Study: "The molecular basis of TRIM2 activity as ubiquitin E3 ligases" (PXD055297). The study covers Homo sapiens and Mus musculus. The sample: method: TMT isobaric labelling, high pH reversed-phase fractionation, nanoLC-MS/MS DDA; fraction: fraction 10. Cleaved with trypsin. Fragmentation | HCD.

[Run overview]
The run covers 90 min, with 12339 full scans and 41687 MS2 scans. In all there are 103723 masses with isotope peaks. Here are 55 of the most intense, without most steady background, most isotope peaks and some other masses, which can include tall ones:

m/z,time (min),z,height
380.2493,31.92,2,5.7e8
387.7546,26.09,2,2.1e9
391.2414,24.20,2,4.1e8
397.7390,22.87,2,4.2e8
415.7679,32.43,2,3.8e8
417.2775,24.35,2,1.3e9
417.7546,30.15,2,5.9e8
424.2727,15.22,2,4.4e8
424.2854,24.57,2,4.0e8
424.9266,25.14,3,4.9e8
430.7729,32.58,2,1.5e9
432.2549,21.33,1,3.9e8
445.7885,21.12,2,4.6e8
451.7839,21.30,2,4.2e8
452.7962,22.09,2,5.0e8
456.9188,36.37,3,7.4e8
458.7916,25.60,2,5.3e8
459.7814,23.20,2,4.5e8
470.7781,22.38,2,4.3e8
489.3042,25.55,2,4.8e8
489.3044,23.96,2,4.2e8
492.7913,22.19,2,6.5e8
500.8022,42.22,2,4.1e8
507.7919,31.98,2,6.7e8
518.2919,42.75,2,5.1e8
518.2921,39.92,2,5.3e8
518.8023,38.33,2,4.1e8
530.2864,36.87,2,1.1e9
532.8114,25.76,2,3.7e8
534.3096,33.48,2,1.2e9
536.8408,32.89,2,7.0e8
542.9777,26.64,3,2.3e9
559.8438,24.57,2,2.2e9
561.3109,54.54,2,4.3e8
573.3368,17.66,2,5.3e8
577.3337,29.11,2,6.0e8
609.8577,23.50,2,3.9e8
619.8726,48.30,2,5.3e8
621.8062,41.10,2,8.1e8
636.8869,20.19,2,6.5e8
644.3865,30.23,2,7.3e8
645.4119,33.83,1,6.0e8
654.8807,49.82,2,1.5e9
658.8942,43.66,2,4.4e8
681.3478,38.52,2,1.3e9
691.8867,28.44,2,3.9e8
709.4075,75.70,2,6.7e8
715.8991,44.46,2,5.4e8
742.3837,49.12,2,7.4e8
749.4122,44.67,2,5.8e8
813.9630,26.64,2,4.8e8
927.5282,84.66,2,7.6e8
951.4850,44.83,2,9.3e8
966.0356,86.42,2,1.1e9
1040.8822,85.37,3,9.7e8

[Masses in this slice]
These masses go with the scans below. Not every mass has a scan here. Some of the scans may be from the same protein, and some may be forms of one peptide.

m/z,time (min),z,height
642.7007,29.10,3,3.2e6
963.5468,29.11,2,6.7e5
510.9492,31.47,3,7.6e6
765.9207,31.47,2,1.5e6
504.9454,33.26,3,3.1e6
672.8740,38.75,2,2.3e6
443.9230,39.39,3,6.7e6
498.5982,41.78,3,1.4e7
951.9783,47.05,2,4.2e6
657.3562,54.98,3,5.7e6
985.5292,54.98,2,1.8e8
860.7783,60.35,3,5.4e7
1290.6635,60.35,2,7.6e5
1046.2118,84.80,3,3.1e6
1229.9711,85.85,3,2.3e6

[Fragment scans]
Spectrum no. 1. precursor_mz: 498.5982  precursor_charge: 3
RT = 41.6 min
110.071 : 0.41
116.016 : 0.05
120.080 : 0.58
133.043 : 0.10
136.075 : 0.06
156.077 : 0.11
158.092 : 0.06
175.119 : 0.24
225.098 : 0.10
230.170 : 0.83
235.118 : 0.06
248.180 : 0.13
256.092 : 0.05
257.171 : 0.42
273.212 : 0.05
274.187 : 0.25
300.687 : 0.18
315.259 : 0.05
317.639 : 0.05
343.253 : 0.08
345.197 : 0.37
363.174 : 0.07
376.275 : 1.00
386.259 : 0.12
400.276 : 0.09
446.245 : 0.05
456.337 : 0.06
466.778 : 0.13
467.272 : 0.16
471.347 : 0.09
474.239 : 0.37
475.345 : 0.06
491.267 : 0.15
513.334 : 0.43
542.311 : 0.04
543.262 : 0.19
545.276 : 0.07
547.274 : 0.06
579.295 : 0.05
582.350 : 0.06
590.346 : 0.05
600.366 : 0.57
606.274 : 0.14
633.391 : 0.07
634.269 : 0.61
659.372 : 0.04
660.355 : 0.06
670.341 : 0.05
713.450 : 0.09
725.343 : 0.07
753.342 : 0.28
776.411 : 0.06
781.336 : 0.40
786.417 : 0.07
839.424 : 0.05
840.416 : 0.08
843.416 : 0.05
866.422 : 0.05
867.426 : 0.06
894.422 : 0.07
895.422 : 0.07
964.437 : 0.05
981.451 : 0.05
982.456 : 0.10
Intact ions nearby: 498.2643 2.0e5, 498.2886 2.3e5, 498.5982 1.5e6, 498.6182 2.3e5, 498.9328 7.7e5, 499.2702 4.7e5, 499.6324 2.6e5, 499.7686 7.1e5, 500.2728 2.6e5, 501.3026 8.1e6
Best candidate: [TMT6plex]-N[Deamidated]EC[Carbamidomethyl]FLSHK[TMT6plex]
P(correct): 0.99
Protein: Albumin (ALB, P02769, Bos taurus), a common contaminant
Fragment matches:
mz,ion
376.275,y1
230.170,tag ion
634.269,b3
120.080,imm F
600.366,y3
513.334,y2
257.171,y2++
110.071,imm H
781.336,b4
345.197,b1
474.239,b2
753.342,a4
300.687,y3++
606.274,a3
225.098,int(SH)
133.043,imm C(cam)
713.450,y4
895.422,b5 isotope
894.422,b5
582.350,y3-H2O
866.422,a5
446.245,a2
981.451,b6

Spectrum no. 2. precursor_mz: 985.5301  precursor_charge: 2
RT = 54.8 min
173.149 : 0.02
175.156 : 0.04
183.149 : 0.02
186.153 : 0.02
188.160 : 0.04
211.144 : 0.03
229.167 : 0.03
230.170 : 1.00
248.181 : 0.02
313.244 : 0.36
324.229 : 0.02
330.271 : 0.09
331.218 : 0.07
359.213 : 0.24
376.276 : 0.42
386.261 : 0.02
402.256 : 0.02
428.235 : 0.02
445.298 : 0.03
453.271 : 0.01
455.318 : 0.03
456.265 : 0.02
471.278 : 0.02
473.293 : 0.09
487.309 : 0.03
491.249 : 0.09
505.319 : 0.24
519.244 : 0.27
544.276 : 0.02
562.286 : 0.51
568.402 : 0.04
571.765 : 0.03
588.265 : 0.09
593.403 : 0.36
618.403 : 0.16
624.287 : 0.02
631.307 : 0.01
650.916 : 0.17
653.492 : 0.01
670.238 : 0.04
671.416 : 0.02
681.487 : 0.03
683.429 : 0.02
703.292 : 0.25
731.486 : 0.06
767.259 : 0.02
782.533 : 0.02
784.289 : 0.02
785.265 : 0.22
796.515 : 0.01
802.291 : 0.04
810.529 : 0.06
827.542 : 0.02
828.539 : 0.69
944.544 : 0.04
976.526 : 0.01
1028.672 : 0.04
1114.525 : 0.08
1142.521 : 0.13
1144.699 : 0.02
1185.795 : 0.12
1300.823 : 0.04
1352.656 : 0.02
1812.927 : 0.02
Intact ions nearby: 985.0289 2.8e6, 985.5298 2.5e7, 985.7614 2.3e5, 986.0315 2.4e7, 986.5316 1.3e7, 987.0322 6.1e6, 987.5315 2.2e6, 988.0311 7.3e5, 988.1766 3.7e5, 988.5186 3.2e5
Best candidate: [TMT6plex]-EC[Carbamidomethyl]C[Trioxidation]DK[TMT6plex]PLLEK[TMT6plex]
P(correct): 0.90
Protein: Albumin (ALB, P02769, Bos taurus), a common contaminant
Fragment matches:
mz,ion
230.170,tag ion
828.539,y5
376.276,y1
593.403,y6++
519.244,b2
505.319,y2
359.213,b1
785.265,b4
650.916,y7++
618.403,y3
1142.521,b5
1185.795,y6
473.293,int(DK[TMT6plex])
491.249,a2
1114.525,a5
331.218,a1
731.486,y4
810.529,y5-H2O
1300.823,y7
568.402,int(K[TMT6plex]PL)
670.238,b3
445.298,int(DK[TMT6plex]-CO)
455.318,int(K[TMT6plex]P)
681.487,int(K[TMT6plex]PLL)
571.765,b5++
211.144,int(PL)
487.309,y2-H2O
624.287,int(C[Trioxidation]DK[TMT6plex])
1352.656,b7
683.429,int(DK[TMT6plex]PL)
183.149,int(PL-CO)
767.259,b4-H2O
324.229,int(PLL)
453.271,int(PLLE)
976.526,precursor-H2O++

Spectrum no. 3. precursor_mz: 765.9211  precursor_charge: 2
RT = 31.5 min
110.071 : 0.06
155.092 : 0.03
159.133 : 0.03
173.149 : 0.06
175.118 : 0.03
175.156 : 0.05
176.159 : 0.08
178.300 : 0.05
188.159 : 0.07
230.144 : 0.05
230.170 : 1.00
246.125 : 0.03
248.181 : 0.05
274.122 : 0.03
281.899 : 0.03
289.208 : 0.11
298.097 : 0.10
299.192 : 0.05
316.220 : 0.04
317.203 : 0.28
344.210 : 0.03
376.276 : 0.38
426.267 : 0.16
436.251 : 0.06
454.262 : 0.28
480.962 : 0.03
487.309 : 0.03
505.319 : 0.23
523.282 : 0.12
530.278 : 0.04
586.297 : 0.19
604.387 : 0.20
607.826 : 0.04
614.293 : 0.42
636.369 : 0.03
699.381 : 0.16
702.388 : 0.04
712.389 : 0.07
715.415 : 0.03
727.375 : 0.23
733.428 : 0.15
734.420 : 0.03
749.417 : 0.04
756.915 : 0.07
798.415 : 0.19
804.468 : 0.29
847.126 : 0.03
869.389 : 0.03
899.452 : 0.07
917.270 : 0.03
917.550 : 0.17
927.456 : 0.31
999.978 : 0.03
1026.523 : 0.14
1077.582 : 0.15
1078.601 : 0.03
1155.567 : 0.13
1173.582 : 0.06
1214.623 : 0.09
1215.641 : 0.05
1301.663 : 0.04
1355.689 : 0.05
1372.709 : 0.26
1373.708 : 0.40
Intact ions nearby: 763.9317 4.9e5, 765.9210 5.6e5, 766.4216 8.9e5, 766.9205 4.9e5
Best candidate: [TMT6plex]-SHC[Carbamidomethyl]IAEVEK[TMT6plex]
P(correct): 0.99
Protein: Albumin (ALB, P02769, Bos taurus), a common contaminant
Fragment matches:
mz,ion
230.170,tag ion
614.293,b3
376.276,y1
927.456,b6
804.468,y5
317.203,b1
454.262,b2
727.375,b4
505.319,y2
604.387,y3
586.297,a3
798.415,b5
917.550,y6
426.267,a2
699.381,a4
1077.582,y7
733.428,y4
1026.523,b7
1155.567,b8
289.208,a1
298.097,int(HC[Carbamidomethyl])
756.915,precursor-H2O++
110.071,imm H
436.251,b2-H2O
607.826,y8++
274.122,int(C[Carbamidomethyl]I)
487.309,y2-H2O
715.415,y4-H2O
246.125,int(C[Carbamidomethyl]I-CO)

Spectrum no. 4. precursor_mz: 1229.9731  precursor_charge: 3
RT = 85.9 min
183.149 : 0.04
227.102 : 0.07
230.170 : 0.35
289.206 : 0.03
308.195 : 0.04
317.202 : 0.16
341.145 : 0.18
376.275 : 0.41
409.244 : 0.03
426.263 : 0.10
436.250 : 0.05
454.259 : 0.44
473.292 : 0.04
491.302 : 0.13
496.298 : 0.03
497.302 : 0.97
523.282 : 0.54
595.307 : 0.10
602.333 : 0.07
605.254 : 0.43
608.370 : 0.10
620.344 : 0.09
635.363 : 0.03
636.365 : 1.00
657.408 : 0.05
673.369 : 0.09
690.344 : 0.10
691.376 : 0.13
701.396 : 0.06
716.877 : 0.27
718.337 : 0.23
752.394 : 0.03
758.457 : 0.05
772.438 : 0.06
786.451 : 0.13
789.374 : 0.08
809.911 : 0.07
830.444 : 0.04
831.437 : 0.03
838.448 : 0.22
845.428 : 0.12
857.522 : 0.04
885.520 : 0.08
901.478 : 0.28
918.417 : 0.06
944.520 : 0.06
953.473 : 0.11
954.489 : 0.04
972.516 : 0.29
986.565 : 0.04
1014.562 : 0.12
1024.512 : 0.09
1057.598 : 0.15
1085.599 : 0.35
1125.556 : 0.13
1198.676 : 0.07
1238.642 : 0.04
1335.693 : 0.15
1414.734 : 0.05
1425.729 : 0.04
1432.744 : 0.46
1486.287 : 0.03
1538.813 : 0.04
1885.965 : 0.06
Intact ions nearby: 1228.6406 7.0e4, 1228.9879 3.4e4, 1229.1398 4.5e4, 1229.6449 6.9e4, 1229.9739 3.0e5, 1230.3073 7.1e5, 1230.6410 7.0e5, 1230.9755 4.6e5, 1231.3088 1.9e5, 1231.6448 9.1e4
Against scan 3, the neutral mass is about 2157.07 Da heavier. Recurring here: that scan's b1, b2 and y1.
Best candidate: [TMT6plex]-SHC[Trioxidation]IAEVEK[TMT6plex]DAIPENLPPLTADFAEDK[TMT6plex]
P(correct): 0.90
Protein: Albumin (ALB, P02769, Bos taurus), a common contaminant
Fragment matches:
mz,ion
1432.744,y11
454.259,b2
605.254,b3
376.275,y1
230.170,tag ion
716.877,y11++
718.337,b4
838.448,y5
341.145,int(PEN)
317.202,b1
1335.693,y10
691.376,y4
1125.556,y8
491.302,y2
845.428,b11++
953.473,y6
426.263,a2
690.344,a4
595.307,int(PPLTAD)
620.344,y3
1024.512,y7
673.369,y4-H2O
789.374,b5
602.333,y3-H2O
809.911,b10++
227.102,int(PE)
918.417,b6
1885.965,y15
436.250,b2-H2O
657.408,int(K[TMT6plex]DAI)
1414.734,y11-H2O
830.444,y13++
1425.729,b22++
308.195,int(LPP)
1238.642,y9
473.292,y2-H2O
409.244,int(PPLT)
289.206,a1
752.394,b9++

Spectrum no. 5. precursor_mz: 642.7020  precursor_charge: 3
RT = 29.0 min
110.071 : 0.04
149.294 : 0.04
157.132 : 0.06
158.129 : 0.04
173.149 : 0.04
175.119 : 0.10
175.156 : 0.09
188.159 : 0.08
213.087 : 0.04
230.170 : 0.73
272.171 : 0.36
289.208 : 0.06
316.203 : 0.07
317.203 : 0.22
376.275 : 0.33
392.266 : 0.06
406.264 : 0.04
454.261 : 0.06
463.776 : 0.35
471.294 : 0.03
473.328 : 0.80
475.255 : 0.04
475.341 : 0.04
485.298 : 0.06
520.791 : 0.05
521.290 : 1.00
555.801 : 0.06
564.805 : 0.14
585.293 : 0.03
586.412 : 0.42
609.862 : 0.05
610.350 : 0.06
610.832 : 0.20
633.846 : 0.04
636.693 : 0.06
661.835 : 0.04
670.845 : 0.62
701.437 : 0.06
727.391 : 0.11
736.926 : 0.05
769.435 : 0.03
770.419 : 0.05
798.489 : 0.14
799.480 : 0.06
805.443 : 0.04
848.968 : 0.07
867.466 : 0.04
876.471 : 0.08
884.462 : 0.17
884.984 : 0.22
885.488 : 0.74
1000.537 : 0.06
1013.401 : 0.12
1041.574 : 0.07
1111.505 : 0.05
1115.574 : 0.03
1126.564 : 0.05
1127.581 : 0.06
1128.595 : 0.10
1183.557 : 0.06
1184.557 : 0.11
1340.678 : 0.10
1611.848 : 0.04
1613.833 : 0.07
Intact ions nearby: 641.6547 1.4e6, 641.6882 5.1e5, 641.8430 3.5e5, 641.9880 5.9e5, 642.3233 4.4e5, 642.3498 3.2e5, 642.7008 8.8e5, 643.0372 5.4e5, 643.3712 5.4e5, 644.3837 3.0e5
Best candidate: [TMT6plex]-SHK[TMT6plex]DDSPDLPK[TMT6plex]
P(correct): 0.99
Protein: Albumin (ALB, P02769, Bos taurus), a common contaminant
Fragment matches:
mz,ion
521.290,b5++
473.328,y2
230.170,tag ion
670.845,b8++
586.412,y3
463.776,b4++
376.275,y1
317.203,b1
564.805,b6++
798.489,y5
727.391,b9++
1128.595,b6
1340.678,b8
1041.574,b5
636.693,precursor-H2O+++
289.208,a1
701.437,y4
454.261,b2
1000.537,y7
555.801,b6-H2O++
610.350,int(HK[TMT6plex]D)
736.926,y9++
406.264,b3++
213.087,int(PD)
110.071,imm H
661.835,b8-H2O++
805.443,y10++
1115.574,y8

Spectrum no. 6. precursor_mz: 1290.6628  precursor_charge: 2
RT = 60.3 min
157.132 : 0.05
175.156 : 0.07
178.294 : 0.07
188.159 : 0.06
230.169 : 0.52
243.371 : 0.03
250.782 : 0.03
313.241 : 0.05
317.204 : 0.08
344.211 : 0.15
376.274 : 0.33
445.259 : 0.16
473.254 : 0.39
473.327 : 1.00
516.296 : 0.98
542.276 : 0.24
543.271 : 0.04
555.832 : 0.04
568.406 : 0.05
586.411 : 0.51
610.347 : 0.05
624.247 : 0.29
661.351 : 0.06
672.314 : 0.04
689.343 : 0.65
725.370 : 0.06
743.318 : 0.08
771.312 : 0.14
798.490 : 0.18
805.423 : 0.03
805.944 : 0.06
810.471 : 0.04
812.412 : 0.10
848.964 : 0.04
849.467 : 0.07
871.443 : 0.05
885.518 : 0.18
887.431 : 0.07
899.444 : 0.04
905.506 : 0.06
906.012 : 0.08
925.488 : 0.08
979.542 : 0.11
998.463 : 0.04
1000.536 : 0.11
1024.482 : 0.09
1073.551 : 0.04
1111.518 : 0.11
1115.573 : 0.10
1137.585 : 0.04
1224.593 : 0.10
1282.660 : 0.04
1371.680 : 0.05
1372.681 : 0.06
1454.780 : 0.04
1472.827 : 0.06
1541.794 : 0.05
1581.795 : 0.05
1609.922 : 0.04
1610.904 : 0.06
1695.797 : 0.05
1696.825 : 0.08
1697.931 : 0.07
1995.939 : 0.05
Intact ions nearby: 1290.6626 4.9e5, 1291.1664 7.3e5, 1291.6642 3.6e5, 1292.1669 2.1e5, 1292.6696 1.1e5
Relative to scan 5, this peptide measures about 654.23 Da heavier. Shared peaks include scan 5's y1, y2, y3, y5 and y8. Shifted by that mass: scan 5's b5 to 1695.797 (b10 here).
Best candidate: [TMT6plex]-NEC[Trioxidation]FLSHK[TMT6plex]DDSPDLPK[TMT6plex]
P(correct): 0.90
Protein: Albumin (ALB, P02769, Bos taurus), a common contaminant
Fragment matches:
mz,ion
473.327,y2
230.169,tag ion
586.411,y3
473.254,b2
376.274,y1
624.247,b3
885.518,y6
798.490,y5
445.259,a2
344.211,b1
771.312,b4
1115.573,y8
906.012,y12++ isotope
743.318,a4
849.467,y11++ isotope
905.506,y12++
725.370,int(HK[TMT6plex]DD)
1472.827,y9
610.347,int(HK[TMT6plex]D)
1695.797,b10
848.964,y11++

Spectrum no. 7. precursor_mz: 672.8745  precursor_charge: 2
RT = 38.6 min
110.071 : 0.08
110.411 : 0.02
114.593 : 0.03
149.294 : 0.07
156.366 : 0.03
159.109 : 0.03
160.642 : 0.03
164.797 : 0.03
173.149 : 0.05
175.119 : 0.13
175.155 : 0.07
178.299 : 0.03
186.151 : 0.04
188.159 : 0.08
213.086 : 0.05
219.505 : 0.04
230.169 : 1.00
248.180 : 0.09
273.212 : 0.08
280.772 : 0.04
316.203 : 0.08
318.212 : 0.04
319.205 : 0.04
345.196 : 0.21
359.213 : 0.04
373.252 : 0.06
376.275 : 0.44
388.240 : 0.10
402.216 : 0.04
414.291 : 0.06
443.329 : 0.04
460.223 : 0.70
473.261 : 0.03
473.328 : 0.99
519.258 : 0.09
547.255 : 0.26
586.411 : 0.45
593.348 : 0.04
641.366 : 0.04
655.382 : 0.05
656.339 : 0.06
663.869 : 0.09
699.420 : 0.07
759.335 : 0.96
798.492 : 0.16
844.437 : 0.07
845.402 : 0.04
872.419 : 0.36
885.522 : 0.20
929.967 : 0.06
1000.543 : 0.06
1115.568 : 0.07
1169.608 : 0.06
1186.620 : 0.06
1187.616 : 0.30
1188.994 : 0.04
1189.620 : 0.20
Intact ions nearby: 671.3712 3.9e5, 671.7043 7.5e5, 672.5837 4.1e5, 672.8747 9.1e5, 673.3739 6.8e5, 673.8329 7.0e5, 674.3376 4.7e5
Relative to scan 5, this peptide measures about 581.35 Da lighter. Recurring here: scan 5's y1, y2, y3, y5 and y7. Moved by the same mass: that scan's b5 to 460.223 (b2 here), b6 to 547.255 (b3 here), b8 to 759.335 (b5 here).
Best candidate: [TMT6plex]-DDSPDLPK[TMT6plex]
P(correct): 0.99
Protein: Albumin (ALB, P02769, Bos taurus), a common contaminant
Fragment matches:
mz,ion
230.169,tag ion
473.328,y2
759.335,b5
460.223,b2
586.411,y3
376.275,y1
872.419,b6
547.255,b3
345.196,b1
885.522,y6
798.492,y5
519.258,a3
663.869,precursor-H2O++
1000.543,y7
213.086,int(PD)

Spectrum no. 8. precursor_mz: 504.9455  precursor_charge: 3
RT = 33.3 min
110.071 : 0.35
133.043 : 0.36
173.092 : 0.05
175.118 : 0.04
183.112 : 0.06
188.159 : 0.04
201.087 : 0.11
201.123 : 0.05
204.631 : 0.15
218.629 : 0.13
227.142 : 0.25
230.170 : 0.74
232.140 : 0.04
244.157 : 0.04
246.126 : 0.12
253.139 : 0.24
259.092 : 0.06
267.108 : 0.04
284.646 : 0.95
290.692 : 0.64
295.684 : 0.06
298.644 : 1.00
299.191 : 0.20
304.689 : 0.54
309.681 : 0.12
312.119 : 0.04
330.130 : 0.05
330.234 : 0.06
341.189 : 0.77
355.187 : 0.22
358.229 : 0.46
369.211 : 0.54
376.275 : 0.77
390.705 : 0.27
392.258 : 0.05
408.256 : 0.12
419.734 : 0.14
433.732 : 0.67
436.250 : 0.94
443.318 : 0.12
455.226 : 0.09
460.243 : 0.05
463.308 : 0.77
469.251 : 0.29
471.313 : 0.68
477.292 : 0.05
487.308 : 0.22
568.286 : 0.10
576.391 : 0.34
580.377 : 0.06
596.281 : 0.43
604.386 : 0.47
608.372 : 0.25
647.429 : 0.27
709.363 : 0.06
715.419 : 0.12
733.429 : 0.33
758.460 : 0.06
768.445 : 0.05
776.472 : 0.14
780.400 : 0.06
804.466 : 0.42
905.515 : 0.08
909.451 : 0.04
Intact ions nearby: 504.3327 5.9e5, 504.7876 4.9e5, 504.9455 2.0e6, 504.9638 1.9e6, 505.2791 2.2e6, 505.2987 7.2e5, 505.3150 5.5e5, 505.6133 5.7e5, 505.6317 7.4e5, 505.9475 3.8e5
Against scan 3, this peptide measures about 18.01 Da lighter. Recurring here: that scan's y1, y3, y4 and y5. Moved by the same mass: scan 3's b1 to 299.191, b2 to 436.250, b3 to 596.281, b4 to 709.363, b5 to 780.400.
Best candidate: [TMT6plex]-S[Dehydrated]HC[Carbamidomethyl]IAEVEK[TMT6plex]
P(correct): 0.90
Protein: Albumin (ALB, P02769, Bos taurus), a common contaminant
Fragment matches:
mz,ion
298.644,b3++
436.250,b2
376.275,y1
230.170,tag ion
604.386,y3
596.281,b3
804.466,y5
133.043,imm C(cam)
110.071,imm H
733.429,y4
390.705,b5++
487.308,y2-H2O
355.187,b4++
299.191,b1
218.629,b2++
715.419,y4-H2O
408.256,a2
568.286,a3
455.226,b6++
780.400,b5
709.363,b4
909.451,b6
244.157,y2-H2O++

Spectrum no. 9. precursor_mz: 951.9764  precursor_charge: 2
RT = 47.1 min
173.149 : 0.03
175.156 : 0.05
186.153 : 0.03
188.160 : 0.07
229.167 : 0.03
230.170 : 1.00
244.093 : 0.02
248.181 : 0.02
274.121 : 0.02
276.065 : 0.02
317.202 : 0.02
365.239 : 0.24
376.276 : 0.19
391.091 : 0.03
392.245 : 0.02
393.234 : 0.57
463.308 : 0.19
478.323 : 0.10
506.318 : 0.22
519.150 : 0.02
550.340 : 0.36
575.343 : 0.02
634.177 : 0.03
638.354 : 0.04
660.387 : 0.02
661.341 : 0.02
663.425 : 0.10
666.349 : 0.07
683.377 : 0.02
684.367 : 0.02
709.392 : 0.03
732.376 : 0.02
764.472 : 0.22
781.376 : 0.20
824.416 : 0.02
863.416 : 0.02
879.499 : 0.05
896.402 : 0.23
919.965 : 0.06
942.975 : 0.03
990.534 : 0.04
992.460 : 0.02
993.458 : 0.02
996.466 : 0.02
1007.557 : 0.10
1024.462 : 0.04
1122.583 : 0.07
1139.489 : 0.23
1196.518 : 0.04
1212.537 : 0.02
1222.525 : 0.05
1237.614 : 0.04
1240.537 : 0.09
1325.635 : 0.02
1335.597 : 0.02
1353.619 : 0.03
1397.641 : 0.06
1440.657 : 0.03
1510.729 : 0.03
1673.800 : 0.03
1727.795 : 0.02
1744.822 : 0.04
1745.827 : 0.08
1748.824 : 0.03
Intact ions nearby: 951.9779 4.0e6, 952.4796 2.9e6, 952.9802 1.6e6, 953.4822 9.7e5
Best candidate: [TMT6plex]-YIC[Carbamidomethyl]DN[Deamidated]QDTISSK[TMT6plex]
P(correct): 0.99
Protein: Albumin (ALB, P02769, Bos taurus), a common contaminant
Fragment matches:
mz,ion
230.170,tag ion
393.234,b1
550.340,y3
365.239,a1
1139.489,b7
896.402,b5
506.318,b2
764.472,y5
781.376,b4
376.276,y1
463.308,y2
478.323,a2
1007.557,y7
663.425,y4
1240.537,b8
666.349,b3
1122.583,y8
1397.641,y10
879.499,y6
1222.525,b8-H2O
1024.462,b6
638.354,a3
1237.614,y9
990.534,y7-NH3
1353.619,b9
1510.729,y11
942.975,precursor-H2O++
1440.657,b10
391.091,int(C[Carbamidomethyl]DN[Deamidated])
519.150,int(C[Carbamidomethyl]DN[Deamidated]Q)
996.466,a6
276.065,int(C[Carbamidomethyl]D)
244.093,int(N[Deamidated]Q)
274.121,int(IC[Carbamidomethyl])
1212.537,a8

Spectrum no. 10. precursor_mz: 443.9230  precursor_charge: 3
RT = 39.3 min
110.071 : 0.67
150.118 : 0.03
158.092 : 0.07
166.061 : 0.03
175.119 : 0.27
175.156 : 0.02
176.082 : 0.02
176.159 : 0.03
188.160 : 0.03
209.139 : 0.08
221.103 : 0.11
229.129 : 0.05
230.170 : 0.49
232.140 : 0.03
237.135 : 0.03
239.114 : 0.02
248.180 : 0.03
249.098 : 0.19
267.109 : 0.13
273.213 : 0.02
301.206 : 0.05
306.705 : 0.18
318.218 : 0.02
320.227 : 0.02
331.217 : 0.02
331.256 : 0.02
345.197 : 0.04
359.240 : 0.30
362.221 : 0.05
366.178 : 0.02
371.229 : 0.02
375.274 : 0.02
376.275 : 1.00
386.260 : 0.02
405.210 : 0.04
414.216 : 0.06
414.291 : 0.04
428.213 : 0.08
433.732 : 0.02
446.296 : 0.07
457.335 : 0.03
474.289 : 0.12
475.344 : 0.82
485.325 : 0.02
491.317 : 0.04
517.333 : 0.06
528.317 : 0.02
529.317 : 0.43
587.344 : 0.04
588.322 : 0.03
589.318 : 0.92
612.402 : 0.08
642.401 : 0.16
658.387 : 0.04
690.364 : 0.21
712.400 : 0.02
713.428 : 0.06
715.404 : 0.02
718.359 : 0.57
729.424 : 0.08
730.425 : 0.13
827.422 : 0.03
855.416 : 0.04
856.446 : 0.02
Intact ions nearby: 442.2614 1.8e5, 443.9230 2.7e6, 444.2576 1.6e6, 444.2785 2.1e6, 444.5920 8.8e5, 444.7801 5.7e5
Best candidate: [TMT6plex]-PFDEHVK[TMT6plex]
P(correct): 0.95
Protein: Albumin (ALB, P02769, Bos taurus), a common contaminant
Fragment matches:
mz,ion
376.275,y1
589.318,b3
475.344,y2
110.071,imm H
718.359,b4
230.170,tag ion
690.364,a4
249.098,int(EH-H2O)
306.705,y3++
267.109,int(EH)
474.289,b2
428.213,b5++
209.139,int(HV-CO)
612.402,y3
446.296,a2
362.221,y4-H2O++
855.416,b5
237.135,int(HV)
827.422,a5
457.335,y2-H2O
366.178,int(EHV)
239.114,int(EH-CO)
371.229,y4++

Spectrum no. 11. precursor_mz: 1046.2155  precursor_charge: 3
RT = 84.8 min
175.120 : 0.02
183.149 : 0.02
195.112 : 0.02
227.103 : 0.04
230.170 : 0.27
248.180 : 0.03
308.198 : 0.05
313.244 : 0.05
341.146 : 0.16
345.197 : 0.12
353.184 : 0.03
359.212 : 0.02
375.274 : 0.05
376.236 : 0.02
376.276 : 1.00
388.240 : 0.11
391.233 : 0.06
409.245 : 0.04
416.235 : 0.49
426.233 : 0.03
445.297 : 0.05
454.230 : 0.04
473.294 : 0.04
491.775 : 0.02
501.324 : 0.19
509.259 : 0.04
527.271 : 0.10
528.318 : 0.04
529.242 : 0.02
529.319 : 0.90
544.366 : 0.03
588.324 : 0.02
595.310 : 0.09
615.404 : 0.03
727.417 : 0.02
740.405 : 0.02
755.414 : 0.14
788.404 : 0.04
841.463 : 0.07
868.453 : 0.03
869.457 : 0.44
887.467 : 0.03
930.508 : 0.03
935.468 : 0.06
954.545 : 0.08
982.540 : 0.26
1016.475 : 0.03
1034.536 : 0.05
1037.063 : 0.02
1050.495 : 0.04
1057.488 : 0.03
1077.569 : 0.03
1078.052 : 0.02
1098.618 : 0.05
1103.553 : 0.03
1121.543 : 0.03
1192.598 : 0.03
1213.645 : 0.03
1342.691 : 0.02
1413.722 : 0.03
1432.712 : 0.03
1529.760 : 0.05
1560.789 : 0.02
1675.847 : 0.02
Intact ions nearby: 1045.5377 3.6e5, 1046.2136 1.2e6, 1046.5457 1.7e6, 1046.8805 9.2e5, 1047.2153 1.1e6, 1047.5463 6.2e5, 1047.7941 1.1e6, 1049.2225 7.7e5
Best candidate: [TMT6plex]-DAIPENLPPLTADFAEDK[TMT6plex]DVC[Trioxidation]K[TMT6plex]
P(correct): 0.90
Protein: Albumin (ALB, P02769, Bos taurus), a common contaminant
Fragment matches:
mz,ion
376.276,y1
529.319,b3
416.235,b2
869.457,b6
230.170,tag ion
982.540,b7
501.324,a3
341.146,int(PEN)
755.414,b5
345.197,b1
388.240,a2
527.271,y2
595.310,int(PPLTAD)
954.545,a7
841.463,a6
308.198,int(LPP)
445.297,int(DK[TMT6plex]-CO)
1098.618,y5
227.103,int(PE)
473.294,int(DK[TMT6plex])
409.245,int(PPLT)
509.259,y2-H2O
454.230,int(IPEN)
1413.722,y8
1213.645,y6
195.112,int(PP)
1342.691,y7
1078.052,y15++
1560.789,y9
727.417,a5

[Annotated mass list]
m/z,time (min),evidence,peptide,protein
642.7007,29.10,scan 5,[TMT6plex]-SHK[TMT6plex]DDSPDLPK[TMT6plex],"ALB of Bos taurus, a contaminant"
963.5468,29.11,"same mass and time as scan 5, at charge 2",[TMT6plex]-SHK[TMT6plex]DDSPDLPK[TMT6plex],"ALB of Bos taurus, a contaminant"
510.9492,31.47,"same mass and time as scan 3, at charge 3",[TMT6plex]-SHC[Carbamidomethyl]IAEVEK[TMT6plex],"ALB of Bos taurus, a contaminant"
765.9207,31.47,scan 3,[TMT6plex]-SHC[Carbamidomethyl]IAEVEK[TMT6plex],"ALB of Bos taurus, a contaminant"
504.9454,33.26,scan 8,[TMT6plex]-S[Dehydrated]HC[Carbamidomethyl]IAEVEK[TMT6plex],"ALB of Bos taurus, a contaminant"
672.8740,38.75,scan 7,[TMT6plex]-DDSPDLPK[TMT6plex],"ALB of Bos taurus, a contaminant"
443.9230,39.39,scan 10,[TMT6plex]-PFDEHVK[TMT6plex],"ALB of Bos taurus, a contaminant"
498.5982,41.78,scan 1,[TMT6plex]-N[Deamidated]EC[Carbamidomethyl]FLSHK[TMT6plex],"ALB of Bos taurus, a contaminant"
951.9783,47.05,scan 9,[TMT6plex]-YIC[Carbamidomethyl]DN[Deamidated]QDTISSK[TMT6plex],"ALB of Bos taurus, a contaminant"
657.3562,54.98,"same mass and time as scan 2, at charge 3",[TMT6plex]-EC[Carbamidomethyl]C[Trioxidation]DK[TMT6plex]PLLEK[TMT6plex],"ALB of Bos taurus, a contaminant"
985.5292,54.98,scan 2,[TMT6plex]-EC[Carbamidomethyl]C[Trioxidation]DK[TMT6plex]PLLEK[TMT6plex],"ALB of Bos taurus, a contaminant"
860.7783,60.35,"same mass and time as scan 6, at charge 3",[TMT6plex]-NEC[Trioxidation]FLSHK[TMT6plex]DDSPDLPK[TMT6plex],"ALB of Bos taurus, a contaminant"
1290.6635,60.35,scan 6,[TMT6plex]-NEC[Trioxidation]FLSHK[TMT6plex]DDSPDLPK[TMT6plex],"ALB of Bos taurus, a contaminant"
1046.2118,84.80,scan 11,[TMT6plex]-DAIPENLPPLTADFAEDK[TMT6plex]DVC[Trioxidation]K[TMT6plex],"ALB of Bos taurus, a contaminant"
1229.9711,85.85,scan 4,[TMT6plex]-SHC[Trioxidation]IAEVEK[TMT6plex]DAIPENLPPLTADFAEDK[TMT6plex],"ALB of Bos taurus, a contaminant"

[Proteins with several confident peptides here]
- Scans 1, 2, 3, 4, 5, 6, 7, 8, 9, 10 and 11: 10 peptides of Albumin (ALB, P02769, Bos taurus), a common contaminant. These scans cover residues 59-65, 123-138, 286-297 and 300-340 of its 607 residues.